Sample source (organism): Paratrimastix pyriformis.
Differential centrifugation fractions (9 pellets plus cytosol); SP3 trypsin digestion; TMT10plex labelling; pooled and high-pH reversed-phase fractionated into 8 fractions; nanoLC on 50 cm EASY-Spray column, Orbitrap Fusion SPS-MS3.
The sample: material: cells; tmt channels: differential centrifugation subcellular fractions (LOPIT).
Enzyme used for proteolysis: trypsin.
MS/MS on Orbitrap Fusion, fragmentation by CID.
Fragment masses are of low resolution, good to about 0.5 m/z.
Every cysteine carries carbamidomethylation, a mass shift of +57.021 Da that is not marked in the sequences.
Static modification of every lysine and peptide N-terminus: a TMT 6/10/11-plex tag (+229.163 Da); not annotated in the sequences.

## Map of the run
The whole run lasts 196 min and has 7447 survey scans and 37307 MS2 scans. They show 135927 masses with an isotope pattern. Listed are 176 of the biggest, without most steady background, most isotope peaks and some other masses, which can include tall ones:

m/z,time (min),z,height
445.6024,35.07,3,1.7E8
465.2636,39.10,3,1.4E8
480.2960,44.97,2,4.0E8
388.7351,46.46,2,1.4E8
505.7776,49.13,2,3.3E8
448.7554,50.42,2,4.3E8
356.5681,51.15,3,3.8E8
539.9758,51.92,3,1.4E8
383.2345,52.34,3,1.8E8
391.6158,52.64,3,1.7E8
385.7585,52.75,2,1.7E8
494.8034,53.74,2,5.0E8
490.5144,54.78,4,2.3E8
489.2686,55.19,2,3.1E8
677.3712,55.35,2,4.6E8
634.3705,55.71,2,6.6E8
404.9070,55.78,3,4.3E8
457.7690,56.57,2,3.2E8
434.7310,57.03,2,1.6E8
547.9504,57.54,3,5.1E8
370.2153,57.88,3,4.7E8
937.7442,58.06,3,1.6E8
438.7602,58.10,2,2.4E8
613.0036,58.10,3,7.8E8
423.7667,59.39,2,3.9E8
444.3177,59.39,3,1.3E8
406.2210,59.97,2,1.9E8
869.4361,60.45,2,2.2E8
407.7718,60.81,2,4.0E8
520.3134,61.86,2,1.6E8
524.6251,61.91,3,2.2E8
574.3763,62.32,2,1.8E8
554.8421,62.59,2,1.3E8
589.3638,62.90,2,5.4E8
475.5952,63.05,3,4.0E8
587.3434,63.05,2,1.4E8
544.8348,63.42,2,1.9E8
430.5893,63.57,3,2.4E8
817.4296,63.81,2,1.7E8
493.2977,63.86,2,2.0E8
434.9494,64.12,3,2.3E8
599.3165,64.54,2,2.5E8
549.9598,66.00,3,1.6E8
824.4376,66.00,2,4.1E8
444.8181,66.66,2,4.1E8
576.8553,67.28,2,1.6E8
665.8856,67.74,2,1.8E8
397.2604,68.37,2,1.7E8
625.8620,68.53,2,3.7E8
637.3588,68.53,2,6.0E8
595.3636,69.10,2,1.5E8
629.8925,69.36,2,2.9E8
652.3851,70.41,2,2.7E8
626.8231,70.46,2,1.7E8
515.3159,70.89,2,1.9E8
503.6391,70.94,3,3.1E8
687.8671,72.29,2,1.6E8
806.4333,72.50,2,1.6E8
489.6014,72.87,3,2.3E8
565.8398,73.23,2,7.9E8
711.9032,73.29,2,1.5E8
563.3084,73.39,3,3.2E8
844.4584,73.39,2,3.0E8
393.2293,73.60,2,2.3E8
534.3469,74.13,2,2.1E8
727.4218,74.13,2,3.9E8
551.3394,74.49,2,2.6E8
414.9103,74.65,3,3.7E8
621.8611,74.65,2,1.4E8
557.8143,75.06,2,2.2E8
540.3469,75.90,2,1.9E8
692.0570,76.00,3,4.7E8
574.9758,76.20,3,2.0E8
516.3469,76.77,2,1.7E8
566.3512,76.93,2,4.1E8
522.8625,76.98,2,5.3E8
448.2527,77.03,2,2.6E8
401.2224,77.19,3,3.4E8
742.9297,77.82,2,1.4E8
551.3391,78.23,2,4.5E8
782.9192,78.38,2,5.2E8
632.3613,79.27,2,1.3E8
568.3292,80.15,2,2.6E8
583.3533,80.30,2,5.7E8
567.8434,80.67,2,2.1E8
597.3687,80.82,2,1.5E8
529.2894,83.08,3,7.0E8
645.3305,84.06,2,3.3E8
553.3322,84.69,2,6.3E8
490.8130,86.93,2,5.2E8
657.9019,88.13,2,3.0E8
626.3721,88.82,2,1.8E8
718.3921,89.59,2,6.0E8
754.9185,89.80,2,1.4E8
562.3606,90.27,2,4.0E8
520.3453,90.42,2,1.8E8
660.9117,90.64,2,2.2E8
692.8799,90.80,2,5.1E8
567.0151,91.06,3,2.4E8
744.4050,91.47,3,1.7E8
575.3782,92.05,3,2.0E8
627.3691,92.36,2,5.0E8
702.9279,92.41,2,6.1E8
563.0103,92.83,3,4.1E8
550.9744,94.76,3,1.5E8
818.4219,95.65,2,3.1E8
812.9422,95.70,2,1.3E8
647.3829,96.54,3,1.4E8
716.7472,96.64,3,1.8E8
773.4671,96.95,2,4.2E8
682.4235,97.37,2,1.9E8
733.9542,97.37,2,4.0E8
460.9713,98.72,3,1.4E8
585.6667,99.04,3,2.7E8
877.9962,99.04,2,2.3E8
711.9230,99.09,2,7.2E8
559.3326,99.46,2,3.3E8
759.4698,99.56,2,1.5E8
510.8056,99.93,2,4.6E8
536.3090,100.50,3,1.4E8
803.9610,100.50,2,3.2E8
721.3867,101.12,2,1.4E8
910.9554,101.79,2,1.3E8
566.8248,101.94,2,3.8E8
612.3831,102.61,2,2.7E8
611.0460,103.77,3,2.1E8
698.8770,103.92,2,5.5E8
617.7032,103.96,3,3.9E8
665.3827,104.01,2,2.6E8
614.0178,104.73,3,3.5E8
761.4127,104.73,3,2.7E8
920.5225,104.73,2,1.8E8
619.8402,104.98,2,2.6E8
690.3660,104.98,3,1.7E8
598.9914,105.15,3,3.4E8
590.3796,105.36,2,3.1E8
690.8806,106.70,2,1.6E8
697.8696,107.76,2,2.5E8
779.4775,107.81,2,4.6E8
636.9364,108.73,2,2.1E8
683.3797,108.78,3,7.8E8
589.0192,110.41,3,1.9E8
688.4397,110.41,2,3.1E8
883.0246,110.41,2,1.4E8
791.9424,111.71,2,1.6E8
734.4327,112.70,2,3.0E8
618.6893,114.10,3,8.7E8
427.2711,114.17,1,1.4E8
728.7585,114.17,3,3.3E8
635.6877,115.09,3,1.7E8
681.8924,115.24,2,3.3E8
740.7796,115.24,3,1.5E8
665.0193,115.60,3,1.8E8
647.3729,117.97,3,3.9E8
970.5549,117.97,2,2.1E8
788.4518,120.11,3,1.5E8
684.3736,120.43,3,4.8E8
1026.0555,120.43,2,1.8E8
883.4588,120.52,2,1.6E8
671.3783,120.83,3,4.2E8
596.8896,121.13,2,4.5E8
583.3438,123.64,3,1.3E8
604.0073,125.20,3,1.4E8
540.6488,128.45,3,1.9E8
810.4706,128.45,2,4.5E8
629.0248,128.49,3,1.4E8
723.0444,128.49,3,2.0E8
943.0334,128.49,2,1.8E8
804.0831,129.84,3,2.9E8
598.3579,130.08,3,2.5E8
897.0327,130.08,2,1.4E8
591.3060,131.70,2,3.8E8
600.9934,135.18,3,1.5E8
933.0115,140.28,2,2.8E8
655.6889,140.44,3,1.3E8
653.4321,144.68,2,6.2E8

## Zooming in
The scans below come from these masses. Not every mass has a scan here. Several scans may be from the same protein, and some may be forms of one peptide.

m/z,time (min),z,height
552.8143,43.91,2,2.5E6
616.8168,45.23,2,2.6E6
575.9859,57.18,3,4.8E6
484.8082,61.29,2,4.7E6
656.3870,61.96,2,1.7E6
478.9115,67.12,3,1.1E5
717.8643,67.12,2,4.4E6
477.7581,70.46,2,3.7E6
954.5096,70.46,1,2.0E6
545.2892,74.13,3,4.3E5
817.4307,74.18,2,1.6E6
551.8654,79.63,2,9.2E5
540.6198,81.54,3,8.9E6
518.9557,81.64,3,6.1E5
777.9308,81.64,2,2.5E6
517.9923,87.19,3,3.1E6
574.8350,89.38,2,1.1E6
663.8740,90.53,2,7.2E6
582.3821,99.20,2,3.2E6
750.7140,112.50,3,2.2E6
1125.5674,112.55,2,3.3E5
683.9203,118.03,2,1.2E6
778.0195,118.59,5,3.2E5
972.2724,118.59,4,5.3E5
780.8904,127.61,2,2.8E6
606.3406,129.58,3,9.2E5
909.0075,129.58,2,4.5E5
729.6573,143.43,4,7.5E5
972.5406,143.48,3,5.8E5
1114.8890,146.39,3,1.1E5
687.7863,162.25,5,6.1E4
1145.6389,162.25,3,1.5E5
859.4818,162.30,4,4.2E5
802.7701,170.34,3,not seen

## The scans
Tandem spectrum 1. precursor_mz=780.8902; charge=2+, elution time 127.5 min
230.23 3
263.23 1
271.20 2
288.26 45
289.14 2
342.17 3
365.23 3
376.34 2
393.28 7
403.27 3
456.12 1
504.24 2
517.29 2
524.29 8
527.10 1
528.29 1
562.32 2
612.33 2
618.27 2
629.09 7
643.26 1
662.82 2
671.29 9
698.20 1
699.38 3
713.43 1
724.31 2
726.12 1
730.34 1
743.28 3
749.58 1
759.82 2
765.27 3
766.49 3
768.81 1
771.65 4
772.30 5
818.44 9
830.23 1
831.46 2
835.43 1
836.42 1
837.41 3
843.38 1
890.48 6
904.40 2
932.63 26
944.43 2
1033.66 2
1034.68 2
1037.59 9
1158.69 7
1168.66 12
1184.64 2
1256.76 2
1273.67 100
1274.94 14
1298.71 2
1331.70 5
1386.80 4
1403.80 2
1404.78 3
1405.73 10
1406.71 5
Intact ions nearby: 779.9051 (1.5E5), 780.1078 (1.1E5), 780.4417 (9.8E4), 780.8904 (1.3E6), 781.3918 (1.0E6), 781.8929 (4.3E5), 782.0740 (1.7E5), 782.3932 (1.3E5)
Fragment annotation: {"288.26": "y2", "365.23": "a1", "393.28": "b1", "403.27": "y3", "524.29": "b2", "671.29": "b3", "743.28": "y6", "818.44": "b4", "890.48": "y7", "932.63": "b5", "1037.59": "y8", "1158.69": "b7", "1168.66": "y9", "1273.67": "b8", "1386.80": "b9"}
Candidates:
- YMFFNPEDIR, probability 99%
Source protein: Pre-rRNA-processing protein TSR1 (PAPYR_7241, A0ABQ8UDH2)

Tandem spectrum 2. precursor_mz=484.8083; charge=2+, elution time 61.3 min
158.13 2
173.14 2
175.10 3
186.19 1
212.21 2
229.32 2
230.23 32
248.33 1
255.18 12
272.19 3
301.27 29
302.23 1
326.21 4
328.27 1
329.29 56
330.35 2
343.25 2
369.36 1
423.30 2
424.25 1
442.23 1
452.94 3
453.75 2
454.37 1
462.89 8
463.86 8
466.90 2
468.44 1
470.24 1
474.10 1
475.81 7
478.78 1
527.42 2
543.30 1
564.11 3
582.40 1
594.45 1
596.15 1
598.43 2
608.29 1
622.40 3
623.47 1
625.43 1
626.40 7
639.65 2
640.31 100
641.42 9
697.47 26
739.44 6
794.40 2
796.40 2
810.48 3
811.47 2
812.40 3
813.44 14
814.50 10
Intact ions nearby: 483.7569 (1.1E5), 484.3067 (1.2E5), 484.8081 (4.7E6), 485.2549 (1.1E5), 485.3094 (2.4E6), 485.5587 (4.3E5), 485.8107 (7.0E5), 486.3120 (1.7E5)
Fragment annotation: {"175.10": "y1", "255.18": "y2-NH3", "272.19": "y2", "301.27": "a1", "326.21": "y3-NH3", "329.29": "b1", "475.81": "parent-H2O^2", "527.42": "b3", "622.40": "y6-H2O", "623.47": "y6-H2O+i", "626.40": "b4", "640.31": "y6", "641.42": "y6+i", "697.47": "b5"}
Candidates:
- VPTVAPR, probability 95%
Source protein: ATP-dependent RNA helicase DOB1 (PAPYR_3393, A0ABQ8UMG4)

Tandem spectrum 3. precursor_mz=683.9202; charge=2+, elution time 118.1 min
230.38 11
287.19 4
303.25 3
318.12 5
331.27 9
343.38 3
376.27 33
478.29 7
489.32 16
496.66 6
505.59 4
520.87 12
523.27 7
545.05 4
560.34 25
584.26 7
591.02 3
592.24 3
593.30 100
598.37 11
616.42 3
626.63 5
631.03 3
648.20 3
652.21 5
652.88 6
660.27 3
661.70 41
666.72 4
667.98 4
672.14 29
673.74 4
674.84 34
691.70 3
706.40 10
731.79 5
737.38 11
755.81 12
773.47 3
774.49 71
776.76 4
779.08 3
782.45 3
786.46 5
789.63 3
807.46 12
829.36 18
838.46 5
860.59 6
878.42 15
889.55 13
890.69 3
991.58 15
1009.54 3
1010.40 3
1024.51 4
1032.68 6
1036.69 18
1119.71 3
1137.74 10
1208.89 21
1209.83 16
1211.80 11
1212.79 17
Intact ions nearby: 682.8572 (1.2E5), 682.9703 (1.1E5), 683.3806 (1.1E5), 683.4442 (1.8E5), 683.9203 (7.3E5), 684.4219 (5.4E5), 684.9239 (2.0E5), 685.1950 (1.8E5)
Fragment annotation: {"303.25": "a1", "331.27": "b1", "376.27": "y1", "478.29": "b2", "489.32": "y2", "560.34": "y3", "593.30": "b3", "674.84": "parent-H2O^2", "706.40": "b4", "774.49": "y5", "807.46": "b5", "860.59": "b6-H2O", "878.42": "b6", "889.55": "y6", "890.69": "y6+i", "991.58": "b7", "1036.69": "y7"}
Candidates:
- TFDLTALK, probability 99%
Source protein: Autophagy-related protein 27 (PAPYR_4120, A0ABQ8UKJ7)

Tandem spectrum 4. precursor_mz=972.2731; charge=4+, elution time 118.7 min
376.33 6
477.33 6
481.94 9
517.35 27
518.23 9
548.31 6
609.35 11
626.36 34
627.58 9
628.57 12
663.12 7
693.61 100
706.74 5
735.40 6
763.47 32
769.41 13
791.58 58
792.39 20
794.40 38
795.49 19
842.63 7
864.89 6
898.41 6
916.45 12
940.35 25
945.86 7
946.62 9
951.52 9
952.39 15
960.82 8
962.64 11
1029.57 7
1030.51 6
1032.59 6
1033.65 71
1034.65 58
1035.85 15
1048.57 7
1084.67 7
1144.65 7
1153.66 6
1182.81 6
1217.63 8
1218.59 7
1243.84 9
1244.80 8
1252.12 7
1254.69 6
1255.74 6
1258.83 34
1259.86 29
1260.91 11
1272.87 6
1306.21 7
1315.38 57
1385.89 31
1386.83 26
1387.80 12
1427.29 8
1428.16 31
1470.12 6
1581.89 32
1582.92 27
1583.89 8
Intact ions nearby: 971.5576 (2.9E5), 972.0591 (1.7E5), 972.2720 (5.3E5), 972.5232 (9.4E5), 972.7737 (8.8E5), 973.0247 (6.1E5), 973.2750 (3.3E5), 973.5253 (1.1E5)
Fragment annotation: {"376.33": "y1", "477.33": "y2", "481.94": "b8^2", "517.35": "b9^2", "548.31": "y3", "609.35": "y10^2 or b4-NH3", "626.36": "b4", "693.61": "y12^2", "791.58": "y14^2", "794.40": "b6", "795.49": "b6+i", "962.64": "b8", "1032.59": "y8-NH3", "1033.65": "b9", "1034.65": "b9+i", "1048.57": "y20^2", "1217.63": "y10", "1218.59": "y10+i", "1258.83": "b11", "1259.86": "b11+i", "1385.89": "y12", "1386.83": "y12+i", "1427.29": "y28^2", "1581.89": "y14", "1582.92": "y14+i"}
Candidates:
- EAPVPAPAAPQPPAPVASAPASTPVPAPAAEDADATK, probability 90%
Source protein: Ribosome biogenesis protein NSA1 (PAPYR_8257, A0ABQ8UCK6)

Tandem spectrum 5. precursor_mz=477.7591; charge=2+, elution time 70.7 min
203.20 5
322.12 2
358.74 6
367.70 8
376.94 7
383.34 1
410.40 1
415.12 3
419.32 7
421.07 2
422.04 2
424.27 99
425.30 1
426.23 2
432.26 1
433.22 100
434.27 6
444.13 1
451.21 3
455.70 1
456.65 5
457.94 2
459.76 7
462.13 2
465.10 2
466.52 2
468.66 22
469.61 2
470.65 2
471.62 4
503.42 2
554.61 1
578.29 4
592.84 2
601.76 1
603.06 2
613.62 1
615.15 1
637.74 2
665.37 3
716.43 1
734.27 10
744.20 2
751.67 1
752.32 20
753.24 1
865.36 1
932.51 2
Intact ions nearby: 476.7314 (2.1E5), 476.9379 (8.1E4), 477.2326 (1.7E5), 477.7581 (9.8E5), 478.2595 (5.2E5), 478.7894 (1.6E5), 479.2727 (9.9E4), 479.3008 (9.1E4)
Fragment annotation: {"203.20": "y2", "415.12": "b2", "468.66": "parent-H2O^2", "578.29": "b3", "665.37": "b4", "734.27": "b5-H2O", "752.32": "b5", "753.24": "b5+i"}
Candidates:
- QGYSSLA, probability 95%
Source protein: Autophagy-related protein 27 (PAPYR_4120, A0ABQ8UKJ7)

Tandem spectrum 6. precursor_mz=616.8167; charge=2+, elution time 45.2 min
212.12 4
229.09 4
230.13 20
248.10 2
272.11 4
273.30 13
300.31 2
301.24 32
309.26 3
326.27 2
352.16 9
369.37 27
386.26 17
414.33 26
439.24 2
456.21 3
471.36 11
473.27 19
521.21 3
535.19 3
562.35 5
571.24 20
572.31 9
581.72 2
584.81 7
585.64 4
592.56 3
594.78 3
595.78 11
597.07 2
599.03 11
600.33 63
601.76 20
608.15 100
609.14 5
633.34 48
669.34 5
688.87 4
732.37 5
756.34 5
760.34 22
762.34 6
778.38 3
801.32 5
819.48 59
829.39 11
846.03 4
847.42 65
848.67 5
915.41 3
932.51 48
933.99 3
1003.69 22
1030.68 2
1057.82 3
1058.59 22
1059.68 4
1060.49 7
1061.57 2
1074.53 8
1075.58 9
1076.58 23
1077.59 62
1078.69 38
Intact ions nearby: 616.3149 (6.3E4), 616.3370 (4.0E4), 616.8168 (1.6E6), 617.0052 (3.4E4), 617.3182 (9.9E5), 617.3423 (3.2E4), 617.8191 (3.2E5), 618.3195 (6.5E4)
Fragment annotation: {"272.11": "y2-NH3", "273.30": "a1", "301.24": "b1", "386.26": "y3", "414.33": "b2", "456.21": "y4-NH3", "471.36": "b3", "473.27": "y4", "600.33": "b4", "608.15": "parent-H2O^2", "633.34": "y5", "760.34": "b5", "762.34": "y6", "801.32": "y7-H2O", "819.48": "y7", "829.39": "b6-H2O", "847.42": "b6", "915.41": "y8-NH3", "932.51": "y8", "1058.59": "b8", "1059.68": "b8+i"}
Candidates:
- ALGECSPNR, probability 99%
Source protein: Pre-rRNA-processing protein TSR1 (PAPYR_7241, A0ABQ8UDH2)

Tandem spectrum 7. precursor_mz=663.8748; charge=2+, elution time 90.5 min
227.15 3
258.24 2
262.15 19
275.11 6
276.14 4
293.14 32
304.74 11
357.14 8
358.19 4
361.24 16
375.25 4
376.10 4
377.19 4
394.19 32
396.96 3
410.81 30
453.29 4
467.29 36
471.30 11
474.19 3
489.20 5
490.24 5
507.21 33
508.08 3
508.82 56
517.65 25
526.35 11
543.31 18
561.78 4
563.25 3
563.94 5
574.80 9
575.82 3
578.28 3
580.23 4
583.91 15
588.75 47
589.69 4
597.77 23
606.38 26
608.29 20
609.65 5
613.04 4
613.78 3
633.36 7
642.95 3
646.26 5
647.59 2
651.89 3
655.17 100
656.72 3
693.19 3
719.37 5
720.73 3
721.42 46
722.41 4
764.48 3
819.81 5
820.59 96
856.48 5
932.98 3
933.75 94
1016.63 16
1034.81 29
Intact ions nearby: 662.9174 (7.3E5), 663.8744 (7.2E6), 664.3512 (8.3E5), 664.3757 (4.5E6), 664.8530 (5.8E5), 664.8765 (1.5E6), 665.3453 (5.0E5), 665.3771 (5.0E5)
Fragment annotation: {"275.11": "y2-H2O", "293.14": "y2", "361.24": "b4^2", "377.19": "y3-NH3", "394.19": "y3", "410.81": "b5^2", "453.29": "b2-H2O", "467.29": "b6^2", "471.30": "b2", "489.20": "y4-H2O", "490.24": "y4-NH3", "507.21": "y4", "508.08": "y4+i", "606.38": "y5", "608.29": "b3", "655.17": "parent-H2O^2", "719.37": "y6", "721.42": "b4", "722.41": "b4+i", "820.59": "b5", "856.48": "y7", "933.75": "b6", "1016.63": "b7-H2O", "1034.81": "b7"}
Candidates:
- QIHIVLTCN, probability 99%
Source protein: Autophagy-related protein 27 (PAPYR_4120, A0ABQ8UKJ7)

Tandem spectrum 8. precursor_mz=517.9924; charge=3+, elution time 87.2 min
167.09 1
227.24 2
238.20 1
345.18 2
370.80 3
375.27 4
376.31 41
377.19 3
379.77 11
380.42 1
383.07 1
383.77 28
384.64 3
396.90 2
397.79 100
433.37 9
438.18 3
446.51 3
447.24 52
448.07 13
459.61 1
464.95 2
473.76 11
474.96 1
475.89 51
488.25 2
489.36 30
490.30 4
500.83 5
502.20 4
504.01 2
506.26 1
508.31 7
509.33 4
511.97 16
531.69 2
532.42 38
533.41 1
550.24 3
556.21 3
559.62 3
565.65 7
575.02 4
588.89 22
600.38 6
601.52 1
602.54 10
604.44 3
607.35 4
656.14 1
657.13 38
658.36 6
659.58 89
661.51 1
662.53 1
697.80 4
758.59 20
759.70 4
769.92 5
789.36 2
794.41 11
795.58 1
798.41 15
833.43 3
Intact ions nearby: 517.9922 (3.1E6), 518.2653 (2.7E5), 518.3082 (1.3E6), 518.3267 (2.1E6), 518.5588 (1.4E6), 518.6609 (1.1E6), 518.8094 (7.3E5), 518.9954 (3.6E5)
Fragment annotation: {"345.18": "b1", "376.31": "y1", "377.19": "y1+i", "379.77": "y5^2", "397.79": "b6^2", "447.24": "b7^2", "475.89": "b8^2", "489.36": "y2", "490.30": "y2+i", "511.97": "parent-H2O^3", "532.42": "b9^2", "588.89": "b10^2", "600.38": "b4", "601.52": "b4+i", "602.54": "y3", "604.44": "y10^2", "659.58": "y4", "758.59": "y5", "759.70": "y5+i", "794.41": "b6", "795.58": "b6+i"}
Candidates:
- DGVVGHVGLLK, probability 99%
Source protein: Ammonium transporter (PAPYR_4526, A0ABQ8UJU0)

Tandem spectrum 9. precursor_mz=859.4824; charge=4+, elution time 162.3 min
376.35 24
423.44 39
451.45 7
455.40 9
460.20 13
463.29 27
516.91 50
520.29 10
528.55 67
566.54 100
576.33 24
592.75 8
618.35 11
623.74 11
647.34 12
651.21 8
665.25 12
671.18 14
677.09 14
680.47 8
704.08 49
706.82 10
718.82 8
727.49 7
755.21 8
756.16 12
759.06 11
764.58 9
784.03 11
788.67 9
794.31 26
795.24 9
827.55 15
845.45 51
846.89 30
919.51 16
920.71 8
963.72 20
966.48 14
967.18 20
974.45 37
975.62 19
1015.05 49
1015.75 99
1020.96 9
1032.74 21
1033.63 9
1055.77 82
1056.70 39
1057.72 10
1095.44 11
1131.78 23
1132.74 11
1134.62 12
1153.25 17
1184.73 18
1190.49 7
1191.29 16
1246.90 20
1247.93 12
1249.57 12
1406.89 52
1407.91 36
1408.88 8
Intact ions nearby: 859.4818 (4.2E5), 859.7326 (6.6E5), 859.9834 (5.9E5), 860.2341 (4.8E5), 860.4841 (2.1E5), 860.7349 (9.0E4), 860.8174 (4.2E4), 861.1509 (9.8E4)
Fragment annotation: {"376.35": "y1", "423.44": "y6^2", "463.29": "y2", "516.91": "b7^2", "528.55": "y8^2", "566.54": "b8^2", "576.33": "y3", "592.75": "y10^2", "618.35": "b3", "647.34": "y4", "704.08": "b10^2", "827.55": "y6-H2O", "845.45": "y6", "919.51": "b6", "963.72": "b15^2", "966.48": "y18^2", "1015.05": "y19^2", "1032.74": "b7", "1033.63": "b7+i", "1055.77": "y8", "1056.70": "y8+i", "1095.44": "y20^2", "1131.78": "b8", "1132.74": "b8+i", "1190.49": "b21^2", "1246.90": "b9", "1247.93": "b9+i", "1406.89": "b10", "1407.91": "b10+i"}
Candidates:
- QFLSTLLVDCPPEPVPAASGAPLPTALSK, probability 99%
Source protein: Ribosome biogenesis protein NSA1 (PAPYR_8257, A0ABQ8UCK6)

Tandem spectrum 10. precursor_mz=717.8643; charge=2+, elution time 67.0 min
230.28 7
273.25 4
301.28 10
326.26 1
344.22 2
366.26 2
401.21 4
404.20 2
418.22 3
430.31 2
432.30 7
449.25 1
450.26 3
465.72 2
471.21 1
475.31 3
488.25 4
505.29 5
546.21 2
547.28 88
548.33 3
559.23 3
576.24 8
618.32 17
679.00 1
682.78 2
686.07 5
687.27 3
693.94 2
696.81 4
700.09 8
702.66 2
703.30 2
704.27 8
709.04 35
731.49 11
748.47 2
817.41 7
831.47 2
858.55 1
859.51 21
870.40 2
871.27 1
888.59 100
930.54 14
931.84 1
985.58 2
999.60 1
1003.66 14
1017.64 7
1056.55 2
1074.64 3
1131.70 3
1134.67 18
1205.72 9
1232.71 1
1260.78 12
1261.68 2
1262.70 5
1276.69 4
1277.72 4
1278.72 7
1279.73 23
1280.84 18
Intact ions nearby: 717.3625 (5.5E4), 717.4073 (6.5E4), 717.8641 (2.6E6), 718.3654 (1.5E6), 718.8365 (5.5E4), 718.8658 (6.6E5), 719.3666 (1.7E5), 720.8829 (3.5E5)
Fragment annotation: {"273.25": "a1", "301.28": "b1", "401.21": "y4-NH3", "404.20": "a2", "418.22": "y4", "432.30": "b2", "488.25": "y5-NH3", "505.29": "y5", "547.28": "b3", "548.33": "b3+i", "576.24": "y6", "618.32": "b4", "704.27": "y7", "709.04": "parent-H2O^2", "731.49": "b5", "817.41": "y8", "831.47": "a6", "859.51": "b6", "888.59": "y9", "930.54": "b7", "985.58": "y10-H2O", "1003.66": "y10", "1017.64": "b8", "1074.64": "b9", "1131.70": "b10", "1134.67": "y11", "1260.78": "b11", "1261.68": "b11+i"}
Candidates:
- AMDALQASGGER, probability 99%
Source protein: ATP-dependent RNA helicase DOB1 (PAPYR_3393, A0ABQ8UMG4)

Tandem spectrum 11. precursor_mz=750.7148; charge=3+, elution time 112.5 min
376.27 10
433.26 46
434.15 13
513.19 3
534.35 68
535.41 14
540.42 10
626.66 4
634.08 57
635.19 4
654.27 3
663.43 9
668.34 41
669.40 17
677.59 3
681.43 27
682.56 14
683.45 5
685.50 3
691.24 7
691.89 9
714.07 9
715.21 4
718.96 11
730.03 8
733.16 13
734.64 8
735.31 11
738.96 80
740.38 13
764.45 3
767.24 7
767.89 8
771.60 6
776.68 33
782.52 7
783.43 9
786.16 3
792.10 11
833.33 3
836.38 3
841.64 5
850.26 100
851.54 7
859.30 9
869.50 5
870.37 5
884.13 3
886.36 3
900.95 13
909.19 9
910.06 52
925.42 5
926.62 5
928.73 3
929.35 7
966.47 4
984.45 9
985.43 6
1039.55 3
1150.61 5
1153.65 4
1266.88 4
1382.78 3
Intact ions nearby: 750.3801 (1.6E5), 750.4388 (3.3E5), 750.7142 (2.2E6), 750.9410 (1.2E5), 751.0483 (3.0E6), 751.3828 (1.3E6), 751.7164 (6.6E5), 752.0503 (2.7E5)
Fragment annotation: {"376.27": "y1", "433.26": "y2", "434.15": "y2+i", "534.35": "y3", "535.41": "y3+i", "540.42": "b2 or y8-H2O^2", "634.08": "b9^2", "663.43": "y11^2 or y4-H2O", "668.34": "b3", "669.40": "b3+i", "681.43": "y4", "682.56": "y4+i", "691.24": "b10^2", "735.31": "b11^2", "764.45": "y5-H2O", "776.68": "b12-H2O^2", "782.52": "y5", "792.10": "y13^2", "851.54": "y6-H2O", "859.30": "b13^2", "869.50": "y6", "925.42": "b5", "966.47": "y7-H2O", "984.45": "y7", "985.43": "y7+i", "1039.55": "b7", "1153.65": "b8"}
Candidates:
- YFQPCGGNLDSTFTGK, probability 99%
Source protein: Autophagy-related protein 27 (PAPYR_4120, A0ABQ8UKJ7)

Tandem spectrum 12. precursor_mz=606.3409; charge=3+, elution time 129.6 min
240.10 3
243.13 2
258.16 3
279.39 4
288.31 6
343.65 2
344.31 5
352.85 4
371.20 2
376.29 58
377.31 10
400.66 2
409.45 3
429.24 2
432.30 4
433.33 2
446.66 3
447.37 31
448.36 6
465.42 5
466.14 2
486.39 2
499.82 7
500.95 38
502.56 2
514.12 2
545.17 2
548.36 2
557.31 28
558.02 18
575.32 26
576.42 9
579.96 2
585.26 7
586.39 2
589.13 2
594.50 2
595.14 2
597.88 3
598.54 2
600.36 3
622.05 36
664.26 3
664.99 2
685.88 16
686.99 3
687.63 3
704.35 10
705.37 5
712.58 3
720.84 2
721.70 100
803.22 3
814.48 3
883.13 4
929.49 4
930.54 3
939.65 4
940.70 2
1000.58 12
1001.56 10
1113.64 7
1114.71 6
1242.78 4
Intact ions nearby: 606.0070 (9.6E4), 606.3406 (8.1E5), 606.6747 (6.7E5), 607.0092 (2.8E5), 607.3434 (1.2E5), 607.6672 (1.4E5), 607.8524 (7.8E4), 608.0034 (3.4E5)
Fragment annotation: {"288.31": "y3^2", "352.85": "y4^2", "376.29": "y1", "377.31": "y1+i", "409.45": "y5^2", "447.37": "y2", "448.36": "y2+i", "465.42": "b6^2", "500.95": "b7^2", "557.31": "b8^2 or y3-H2O", "575.32": "y3", "576.42": "y3+i", "622.05": "b9^2", "685.88": "b10^2", "704.35": "y4", "705.37": "y4+i", "712.58": "b11-H2O^2", "721.70": "b11^2", "814.48": "b5", "929.49": "b6", "1000.58": "b7", "1113.64": "b8", "1114.71": "b8+i", "1242.78": "b9"}
Candidates:
- LNDLEDALQ[+0.9840]QAK, probability 98%
Source protein: Keratin, type II cytoskeletal 1 (KRT1, P04264, Homo sapiens) (or a close relative), a common contaminant

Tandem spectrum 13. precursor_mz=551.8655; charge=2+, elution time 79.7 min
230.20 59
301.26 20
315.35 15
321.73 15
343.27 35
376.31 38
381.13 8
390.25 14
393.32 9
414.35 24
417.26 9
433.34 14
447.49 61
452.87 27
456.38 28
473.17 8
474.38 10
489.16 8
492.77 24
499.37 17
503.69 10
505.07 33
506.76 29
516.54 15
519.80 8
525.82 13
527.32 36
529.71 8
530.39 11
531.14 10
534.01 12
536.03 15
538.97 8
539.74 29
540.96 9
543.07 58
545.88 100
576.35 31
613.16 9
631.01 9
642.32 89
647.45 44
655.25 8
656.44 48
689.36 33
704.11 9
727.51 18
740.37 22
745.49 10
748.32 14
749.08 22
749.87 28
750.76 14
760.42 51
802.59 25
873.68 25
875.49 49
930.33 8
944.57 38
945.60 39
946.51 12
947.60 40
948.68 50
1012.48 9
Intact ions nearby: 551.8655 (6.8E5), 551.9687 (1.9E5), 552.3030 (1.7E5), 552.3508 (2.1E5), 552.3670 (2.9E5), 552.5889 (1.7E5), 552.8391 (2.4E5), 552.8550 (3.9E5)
Fragment annotation: nothing assigned
Candidates: not identified

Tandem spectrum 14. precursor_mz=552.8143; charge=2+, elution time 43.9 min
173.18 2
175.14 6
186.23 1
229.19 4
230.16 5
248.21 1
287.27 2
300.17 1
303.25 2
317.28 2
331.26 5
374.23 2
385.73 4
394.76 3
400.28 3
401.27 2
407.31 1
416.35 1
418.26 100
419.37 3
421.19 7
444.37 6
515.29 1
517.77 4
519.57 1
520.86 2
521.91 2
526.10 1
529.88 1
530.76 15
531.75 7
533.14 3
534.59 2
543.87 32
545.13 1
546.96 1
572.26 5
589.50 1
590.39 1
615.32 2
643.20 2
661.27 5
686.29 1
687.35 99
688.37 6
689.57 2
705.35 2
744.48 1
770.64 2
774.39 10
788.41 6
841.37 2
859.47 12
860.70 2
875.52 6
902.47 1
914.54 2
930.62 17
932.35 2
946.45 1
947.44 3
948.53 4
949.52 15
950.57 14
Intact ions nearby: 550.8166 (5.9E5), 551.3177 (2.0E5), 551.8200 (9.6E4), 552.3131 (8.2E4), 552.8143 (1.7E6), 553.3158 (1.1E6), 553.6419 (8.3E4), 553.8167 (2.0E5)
Fragment annotation: {"175.14": "y1", "229.19": "y2-NH3", "331.26": "b1", "400.28": "y4-H2O", "418.26": "y4", "419.37": "y4+i", "444.37": "b2", "533.14": "y5", "543.87": "parent-H2O^2", "572.26": "b3", "661.27": "y6", "687.35": "b4", "688.37": "b4+i", "774.39": "y7", "788.41": "b5", "859.47": "b6", "930.62": "b7"}
Candidates:
- TLQDTAAR, probability 99%
Source protein: ATP-dependent RNA helicase DOB1 (PAPYR_3393, A0ABQ8UMG4)

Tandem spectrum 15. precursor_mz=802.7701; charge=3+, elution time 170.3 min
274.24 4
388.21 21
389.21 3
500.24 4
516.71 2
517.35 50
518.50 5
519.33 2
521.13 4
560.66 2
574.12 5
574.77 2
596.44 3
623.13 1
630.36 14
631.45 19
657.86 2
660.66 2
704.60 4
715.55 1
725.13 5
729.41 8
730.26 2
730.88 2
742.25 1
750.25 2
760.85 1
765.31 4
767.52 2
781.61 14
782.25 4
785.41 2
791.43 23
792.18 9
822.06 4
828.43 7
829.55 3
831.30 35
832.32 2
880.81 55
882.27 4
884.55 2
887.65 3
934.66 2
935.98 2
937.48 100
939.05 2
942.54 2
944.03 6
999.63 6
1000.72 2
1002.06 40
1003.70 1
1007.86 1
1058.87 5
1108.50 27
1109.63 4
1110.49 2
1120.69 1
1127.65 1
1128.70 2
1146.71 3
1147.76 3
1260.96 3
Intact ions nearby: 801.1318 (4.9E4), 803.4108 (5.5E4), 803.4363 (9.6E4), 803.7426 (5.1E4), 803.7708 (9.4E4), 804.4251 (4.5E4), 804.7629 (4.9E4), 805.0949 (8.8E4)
Fragment annotation: nothing assigned
Candidates: no reliable match

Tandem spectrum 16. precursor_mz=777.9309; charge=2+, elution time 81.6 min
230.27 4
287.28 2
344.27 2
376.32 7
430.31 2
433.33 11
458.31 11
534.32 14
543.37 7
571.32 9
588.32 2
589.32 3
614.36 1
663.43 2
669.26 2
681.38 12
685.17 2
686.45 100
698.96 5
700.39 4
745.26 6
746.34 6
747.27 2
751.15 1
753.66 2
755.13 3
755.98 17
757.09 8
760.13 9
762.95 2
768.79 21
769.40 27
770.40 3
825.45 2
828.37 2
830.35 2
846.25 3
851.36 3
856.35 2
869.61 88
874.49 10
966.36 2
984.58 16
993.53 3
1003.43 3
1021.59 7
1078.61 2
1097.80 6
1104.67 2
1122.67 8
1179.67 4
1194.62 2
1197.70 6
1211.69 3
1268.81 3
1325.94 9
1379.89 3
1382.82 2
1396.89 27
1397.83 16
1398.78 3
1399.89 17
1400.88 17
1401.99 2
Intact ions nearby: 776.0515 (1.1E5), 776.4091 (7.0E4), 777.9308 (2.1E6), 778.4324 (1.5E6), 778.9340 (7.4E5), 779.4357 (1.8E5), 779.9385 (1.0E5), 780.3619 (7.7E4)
Relative to scan 11, the neutral mass is about 695.28 Da lighter. Shared peaks include that scan's y1, y2, y3, y4, y6 and y7. Shifted by that mass: that scan's b7 to 344.27 (b2 here), b8 to 458.31 (b3 here).
Fragment annotation: {"287.28": "b1", "344.27": "b2", "376.32": "y1", "430.31": "a3", "433.33": "y2", "458.31": "b3", "534.32": "y3", "543.37": "a4", "571.32": "b4", "663.43": "y4-H2O", "681.38": "y4", "686.45": "b5", "768.79": "parent-H2O^2", "869.61": "y6", "874.49": "b7", "984.58": "y7", "993.53": "a8", "1021.59": "b8", "1104.67": "b9-H2O", "1122.67": "b9", "1179.67": "b10", "1194.62": "y9-NH3", "1211.69": "y9", "1268.81": "y10"}
Candidates:
- GGNLDSTFTGK, probability 98%
Source protein: Autophagy-related protein 27 (PAPYR_4120, A0ABQ8UKJ7)

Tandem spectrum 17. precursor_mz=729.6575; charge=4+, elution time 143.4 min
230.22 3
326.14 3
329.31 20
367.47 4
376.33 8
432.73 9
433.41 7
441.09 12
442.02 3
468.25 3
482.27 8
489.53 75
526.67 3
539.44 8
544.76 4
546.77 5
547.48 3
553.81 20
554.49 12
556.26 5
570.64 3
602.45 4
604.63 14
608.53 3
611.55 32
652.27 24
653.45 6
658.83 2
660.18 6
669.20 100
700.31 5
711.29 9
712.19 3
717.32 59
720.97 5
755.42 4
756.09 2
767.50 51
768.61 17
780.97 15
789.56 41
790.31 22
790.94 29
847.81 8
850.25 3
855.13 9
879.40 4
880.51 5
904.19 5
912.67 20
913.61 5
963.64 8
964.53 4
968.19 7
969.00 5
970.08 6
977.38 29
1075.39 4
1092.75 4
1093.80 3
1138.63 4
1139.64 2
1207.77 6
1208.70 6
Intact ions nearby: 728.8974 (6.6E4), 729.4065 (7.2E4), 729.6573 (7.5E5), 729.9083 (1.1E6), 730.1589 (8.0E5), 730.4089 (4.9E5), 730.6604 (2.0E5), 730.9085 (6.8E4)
Fragment annotation: {"329.31": "b1", "367.47": "y2^2", "376.33": "y1", "441.09": "y3^2", "482.27": "b7^2", "489.53": "y4^2", "539.44": "b3", "553.81": "y5^2", "604.63": "b9^2", "611.55": "y6^2", "717.32": "y14^3", "767.50": "b5", "768.61": "b5+i", "789.56": "y9^2", "790.31": "b12^2", "855.13": "y10^2", "912.67": "y11^2", "963.64": "b7", "964.53": "b7+i", "970.08": "b15^2", "977.38": "y12^2", "1092.75": "b8", "1093.80": "b8+i", "1207.77": "b9"}
Candidates:
- VPLLDPVEDMQIDDEPFKK, probability 99%
Source protein: ATP-dependent RNA helicase DOB1 (PAPYR_3393, A0ABQ8UMG4)

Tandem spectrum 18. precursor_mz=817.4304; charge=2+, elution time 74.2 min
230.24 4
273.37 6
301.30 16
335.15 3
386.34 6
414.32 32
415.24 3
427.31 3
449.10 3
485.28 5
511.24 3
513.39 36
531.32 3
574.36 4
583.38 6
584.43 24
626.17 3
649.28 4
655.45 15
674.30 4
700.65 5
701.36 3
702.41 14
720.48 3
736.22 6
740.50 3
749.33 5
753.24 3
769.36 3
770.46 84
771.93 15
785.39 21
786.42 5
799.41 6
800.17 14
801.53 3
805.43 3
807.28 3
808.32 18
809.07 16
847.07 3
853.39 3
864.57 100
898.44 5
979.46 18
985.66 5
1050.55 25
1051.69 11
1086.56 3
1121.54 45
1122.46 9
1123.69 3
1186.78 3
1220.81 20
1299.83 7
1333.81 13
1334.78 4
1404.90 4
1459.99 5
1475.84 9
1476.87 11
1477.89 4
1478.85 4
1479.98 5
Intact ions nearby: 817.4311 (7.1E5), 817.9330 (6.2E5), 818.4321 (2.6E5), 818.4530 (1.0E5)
Fragment annotation: {"273.37": "a1", "301.30": "b1", "335.15": "y2", "386.34": "a2", "414.32": "b2", "415.24": "b2+i", "513.39": "b3", "584.43": "b4", "649.28": "y5", "655.45": "b5", "770.46": "b6", "808.32": "parent-H2O^2", "864.57": "y8", "898.44": "b8", "979.46": "y9", "985.66": "b9", "1050.55": "y10", "1051.69": "y10+i", "1121.54": "y11", "1122.46": "y11+i", "1186.78": "b11", "1299.83": "b12", "1333.81": "y13", "1334.78": "y13+i"}
Candidates:
- ALVAADGASSNICR, probability 99%
Source protein: Conditioned medium factor receptor 1 (PAPYR_8008, A0ABQ8UBP1)

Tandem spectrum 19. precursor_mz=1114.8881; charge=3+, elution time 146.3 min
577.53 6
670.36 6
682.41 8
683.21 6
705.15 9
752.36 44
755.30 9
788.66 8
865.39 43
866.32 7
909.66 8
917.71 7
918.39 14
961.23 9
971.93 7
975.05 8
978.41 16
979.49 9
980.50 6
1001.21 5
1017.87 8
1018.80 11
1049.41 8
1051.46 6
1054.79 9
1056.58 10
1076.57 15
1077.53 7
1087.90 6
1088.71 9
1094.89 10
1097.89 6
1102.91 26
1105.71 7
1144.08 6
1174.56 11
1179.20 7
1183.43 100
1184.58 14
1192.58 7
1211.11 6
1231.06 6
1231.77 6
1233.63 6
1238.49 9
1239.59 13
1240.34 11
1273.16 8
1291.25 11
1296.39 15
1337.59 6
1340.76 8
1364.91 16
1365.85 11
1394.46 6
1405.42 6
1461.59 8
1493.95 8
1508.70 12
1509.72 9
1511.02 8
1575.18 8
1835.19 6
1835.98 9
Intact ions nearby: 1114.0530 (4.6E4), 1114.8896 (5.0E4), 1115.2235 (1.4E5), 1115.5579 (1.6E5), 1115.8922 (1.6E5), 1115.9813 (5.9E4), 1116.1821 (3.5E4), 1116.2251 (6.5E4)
Fragment annotation: {"577.53": "b3", "752.36": "y6", "755.30": "y13^2", "865.39": "y7", "866.32": "y7+i", "918.39": "b14^2", "978.41": "y8", "979.49": "y8+i", "1018.80": "b7", "1076.57": "b17^2", "1088.71": "b8-NH3", "1105.71": "b8", "1174.56": "y10-NH3 or b19-H2O^2", "1183.43": "b19^2", "1233.63": "b9", "1239.59": "b20^2", "1296.39": "b21^2", "1364.91": "b10", "1365.85": "b10+i", "1508.70": "y13", "1509.72": "y13+i", "1835.19": "b14"}
Candidates:
- ALYQAELSQMQTQISETNVILSM[+15.9949]DNNR, probability 90%
Source protein: Keratin, type II cytoskeletal 1 (KRT1, P04264, Homo sapiens) (or a close relative), a common contaminant

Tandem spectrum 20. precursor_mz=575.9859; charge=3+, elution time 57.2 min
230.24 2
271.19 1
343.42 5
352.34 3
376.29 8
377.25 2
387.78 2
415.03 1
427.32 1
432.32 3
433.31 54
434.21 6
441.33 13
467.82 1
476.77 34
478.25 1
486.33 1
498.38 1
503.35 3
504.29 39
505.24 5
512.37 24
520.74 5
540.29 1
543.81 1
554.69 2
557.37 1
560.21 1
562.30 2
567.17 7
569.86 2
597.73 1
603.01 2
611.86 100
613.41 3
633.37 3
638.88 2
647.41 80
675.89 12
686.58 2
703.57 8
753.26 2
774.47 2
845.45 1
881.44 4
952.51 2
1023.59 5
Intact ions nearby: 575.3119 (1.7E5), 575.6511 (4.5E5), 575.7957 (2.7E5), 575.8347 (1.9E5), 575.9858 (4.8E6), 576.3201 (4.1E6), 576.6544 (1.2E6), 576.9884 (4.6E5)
Fragment annotation: {"352.34": "y5^2", "376.29": "y1", "377.25": "y1+i", "433.31": "y2", "434.21": "y2+i", "441.33": "b5^2", "476.77": "b6^2", "503.35": "b7-H2O^2", "504.29": "y3", "505.24": "y3+i", "512.37": "b7^2", "603.01": "b9-H2O^2", "611.86": "b9^2", "647.41": "b10^2", "675.89": "b11^2", "703.57": "y5", "774.47": "y6", "881.44": "b5", "952.51": "b6", "1023.59": "b7"}
Candidates:
- HAEWQAAQAAGK, probability 99%
Source protein: Pre-rRNA-processing protein TSR1 (PAPYR_7241, A0ABQ8UDH2)

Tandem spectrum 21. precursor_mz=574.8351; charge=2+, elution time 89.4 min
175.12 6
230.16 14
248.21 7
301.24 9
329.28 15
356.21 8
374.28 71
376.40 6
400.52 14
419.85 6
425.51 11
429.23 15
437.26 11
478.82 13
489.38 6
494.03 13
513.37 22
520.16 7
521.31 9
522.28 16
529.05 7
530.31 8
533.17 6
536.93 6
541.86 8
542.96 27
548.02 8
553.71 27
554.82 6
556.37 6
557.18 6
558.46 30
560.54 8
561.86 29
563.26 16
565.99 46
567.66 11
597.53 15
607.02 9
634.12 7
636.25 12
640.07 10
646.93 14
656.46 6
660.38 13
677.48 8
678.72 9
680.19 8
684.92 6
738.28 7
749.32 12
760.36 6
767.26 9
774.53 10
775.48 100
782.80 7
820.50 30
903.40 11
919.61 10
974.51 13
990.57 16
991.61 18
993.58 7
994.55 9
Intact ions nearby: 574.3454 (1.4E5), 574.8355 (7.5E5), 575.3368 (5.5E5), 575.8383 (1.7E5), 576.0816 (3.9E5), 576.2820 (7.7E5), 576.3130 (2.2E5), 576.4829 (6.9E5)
Fragment annotation: {"175.12": "y1", "301.24": "a1", "329.28": "b1", "356.21": "y3-H2O", "374.28": "y3", "400.52": "b2", "489.38": "y4", "513.37": "b3", "565.99": "parent-H2O^2", "636.25": "y5", "660.38": "b4", "749.32": "y6", "775.48": "b5", "820.50": "y7", "903.40": "b6", "974.51": "b7"}
Candidates:
- VALFDQAR, probability 99%
Source protein: Conditioned medium factor receptor 1 (PAPYR_8008, A0ABQ8UBP1)

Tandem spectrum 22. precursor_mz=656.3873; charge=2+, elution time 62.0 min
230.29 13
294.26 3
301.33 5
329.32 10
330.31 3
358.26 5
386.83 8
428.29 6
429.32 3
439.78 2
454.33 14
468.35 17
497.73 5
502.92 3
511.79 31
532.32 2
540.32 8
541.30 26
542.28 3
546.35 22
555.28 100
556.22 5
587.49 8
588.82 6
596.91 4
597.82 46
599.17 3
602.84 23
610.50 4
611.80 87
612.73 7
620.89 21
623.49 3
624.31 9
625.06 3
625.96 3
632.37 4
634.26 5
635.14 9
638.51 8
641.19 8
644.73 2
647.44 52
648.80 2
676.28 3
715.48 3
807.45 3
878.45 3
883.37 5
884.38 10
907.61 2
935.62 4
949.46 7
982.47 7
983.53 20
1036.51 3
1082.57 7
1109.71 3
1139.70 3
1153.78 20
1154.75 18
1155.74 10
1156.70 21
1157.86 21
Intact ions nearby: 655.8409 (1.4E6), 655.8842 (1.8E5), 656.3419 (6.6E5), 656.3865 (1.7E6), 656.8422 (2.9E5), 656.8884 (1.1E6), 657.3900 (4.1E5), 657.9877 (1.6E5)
Fragment annotation: {"468.35": "b4^2", "511.79": "b5^2", "540.32": "y5", "555.28": "b6^2", "587.49": "b1", "611.80": "b7^2", "647.44": "parent-H2O^2", "715.48": "b2", "907.61": "a4", "935.62": "b4", "1109.71": "b6"}
Candidates:
- KQGYSSLA, probability 99%
Source protein: Autophagy-related protein 27 (PAPYR_4120, A0ABQ8UKJ7)

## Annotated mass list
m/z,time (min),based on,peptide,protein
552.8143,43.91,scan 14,TLQDTAAR,ATP-dependent RNA helicase DOB1 (A0ABQ8UMG4)
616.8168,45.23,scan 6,ALGECSPNR,Pre-rRNA-processing protein TSR1 (A0ABQ8UDH2)
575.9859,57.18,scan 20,HAEWQAAQAAGK,Pre-rRNA-processing protein TSR1 (A0ABQ8UDH2)
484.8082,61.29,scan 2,VPTVAPR,ATP-dependent RNA helicase DOB1 (A0ABQ8UMG4)
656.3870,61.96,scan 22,KQGYSSLA,Autophagy-related protein 27 (A0ABQ8UKJ7)
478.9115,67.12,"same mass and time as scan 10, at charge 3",AMDALQASGGER,ATP-dependent RNA helicase DOB1 (A0ABQ8UMG4)
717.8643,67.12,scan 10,AMDALQASGGER,ATP-dependent RNA helicase DOB1 (A0ABQ8UMG4)
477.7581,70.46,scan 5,QGYSSLA,Autophagy-related protein 27 (A0ABQ8UKJ7)
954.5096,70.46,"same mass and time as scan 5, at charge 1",QGYSSLA,Autophagy-related protein 27 (A0ABQ8UKJ7)
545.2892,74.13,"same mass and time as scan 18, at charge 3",ALVAADGASSNICR,Conditioned medium factor receptor 1 (A0ABQ8UBP1)
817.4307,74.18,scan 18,ALVAADGASSNICR,Conditioned medium factor receptor 1 (A0ABQ8UBP1)
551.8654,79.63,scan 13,unassigned,-
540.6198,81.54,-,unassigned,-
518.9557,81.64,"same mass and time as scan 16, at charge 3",GGNLDSTFTGK,Autophagy-related protein 27 (A0ABQ8UKJ7)
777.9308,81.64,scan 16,GGNLDSTFTGK,Autophagy-related protein 27 (A0ABQ8UKJ7)
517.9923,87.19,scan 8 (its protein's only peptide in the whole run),DGVVGHVGLLK,Ammonium transporter (A0ABQ8UJU0) (rests on one peptide)
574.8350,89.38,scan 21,VALFDQAR,Conditioned medium factor receptor 1 (A0ABQ8UBP1)
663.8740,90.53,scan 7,QIHIVLTCN,Autophagy-related protein 27 (A0ABQ8UKJ7)
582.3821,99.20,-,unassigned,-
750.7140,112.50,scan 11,YFQPCGGNLDSTFTGK,Autophagy-related protein 27 (A0ABQ8UKJ7)
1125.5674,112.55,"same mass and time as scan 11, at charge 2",YFQPCGGNLDSTFTGK,Autophagy-related protein 27 (A0ABQ8UKJ7)
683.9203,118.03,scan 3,TFDLTALK,Autophagy-related protein 27 (A0ABQ8UKJ7)
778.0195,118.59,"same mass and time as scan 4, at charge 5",EAPVPAPAAPQPPAPVASAPASTPVPAPAAEDADATK,Ribosome biogenesis protein NSA1 (A0ABQ8UCK6)
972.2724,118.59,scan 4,EAPVPAPAAPQPPAPVASAPASTPVPAPAAEDADATK,Ribosome biogenesis protein NSA1 (A0ABQ8UCK6)
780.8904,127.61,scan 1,YMFFNPEDIR,Pre-rRNA-processing protein TSR1 (A0ABQ8UDH2)
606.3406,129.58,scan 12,LNDLEDALQ[+0.9840]QAK,"KRT1 of Homo sapiens (or a close relative), a contaminant"
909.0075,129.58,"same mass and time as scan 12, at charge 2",LNDLEDALQ[+0.9840]QAK,"KRT1 of Homo sapiens (or a close relative), a contaminant"
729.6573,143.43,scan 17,VPLLDPVEDMQIDDEPFKK,ATP-dependent RNA helicase DOB1 (A0ABQ8UMG4)
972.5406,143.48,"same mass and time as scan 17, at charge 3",VPLLDPVEDMQIDDEPFKK,ATP-dependent RNA helicase DOB1 (A0ABQ8UMG4)
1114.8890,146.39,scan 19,ALYQAELSQMQTQISETNVILSM[+15.9949]DNNR,"KRT1 of Homo sapiens (or a close relative), a contaminant"
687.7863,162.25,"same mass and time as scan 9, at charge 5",QFLSTLLVDCPPEPVPAASGAPLPTALSK,Ribosome biogenesis protein NSA1 (A0ABQ8UCK6)
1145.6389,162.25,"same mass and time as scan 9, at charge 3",QFLSTLLVDCPPEPVPAASGAPLPTALSK,Ribosome biogenesis protein NSA1 (A0ABQ8UCK6)
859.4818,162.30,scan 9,QFLSTLLVDCPPEPVPAASGAPLPTALSK,Ribosome biogenesis protein NSA1 (A0ABQ8UCK6)
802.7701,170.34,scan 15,unassigned,-

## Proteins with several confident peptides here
- Scans 1, 6 and 20: 3 peptides of Pre-rRNA-processing protein TSR1 (PAPYR_7241, A0ABQ8UDH2). These scans cover residues 258-266, 368-379 and 533-542 of its 648 residues.
- Scans 2, 10, 14 and 17: 4 peptides of ATP-dependent RNA helicase DOB1 (PAPYR_3393, A0ABQ8UMG4). These scans cover residues 336-347, 891-909, 929-935 and 1067-1074 of its 1175 residues.
- Scans 3, 5, 7, 11, 16 and 22: 6 peptides of Autophagy-related protein 27 (PAPYR_4120, A0ABQ8UKJ7). These scans cover residues 28-35, 56-71, 133-141 and 243-250 of its 250 residues.
- Scans 4 and 9: 2 peptides of Ribosome biogenesis protein NSA1 (PAPYR_8257, A0ABQ8UCK6). These scans cover residues 408-436 and 499-535 of its 790 residues.
- Scans 12 and 19: 2 peptides of Keratin, type II cytoskeletal 1 (KRT1, P04264, Homo sapiens), a common contaminant. These scans cover residues 317-343 and 444-455 of its 644 residues.
- Scans 18 and 21: 2 peptides of Conditioned medium factor receptor 1 (PAPYR_8008, A0ABQ8UBP1). These scans cover residues 33-40 and 170-183 of its 452 residues.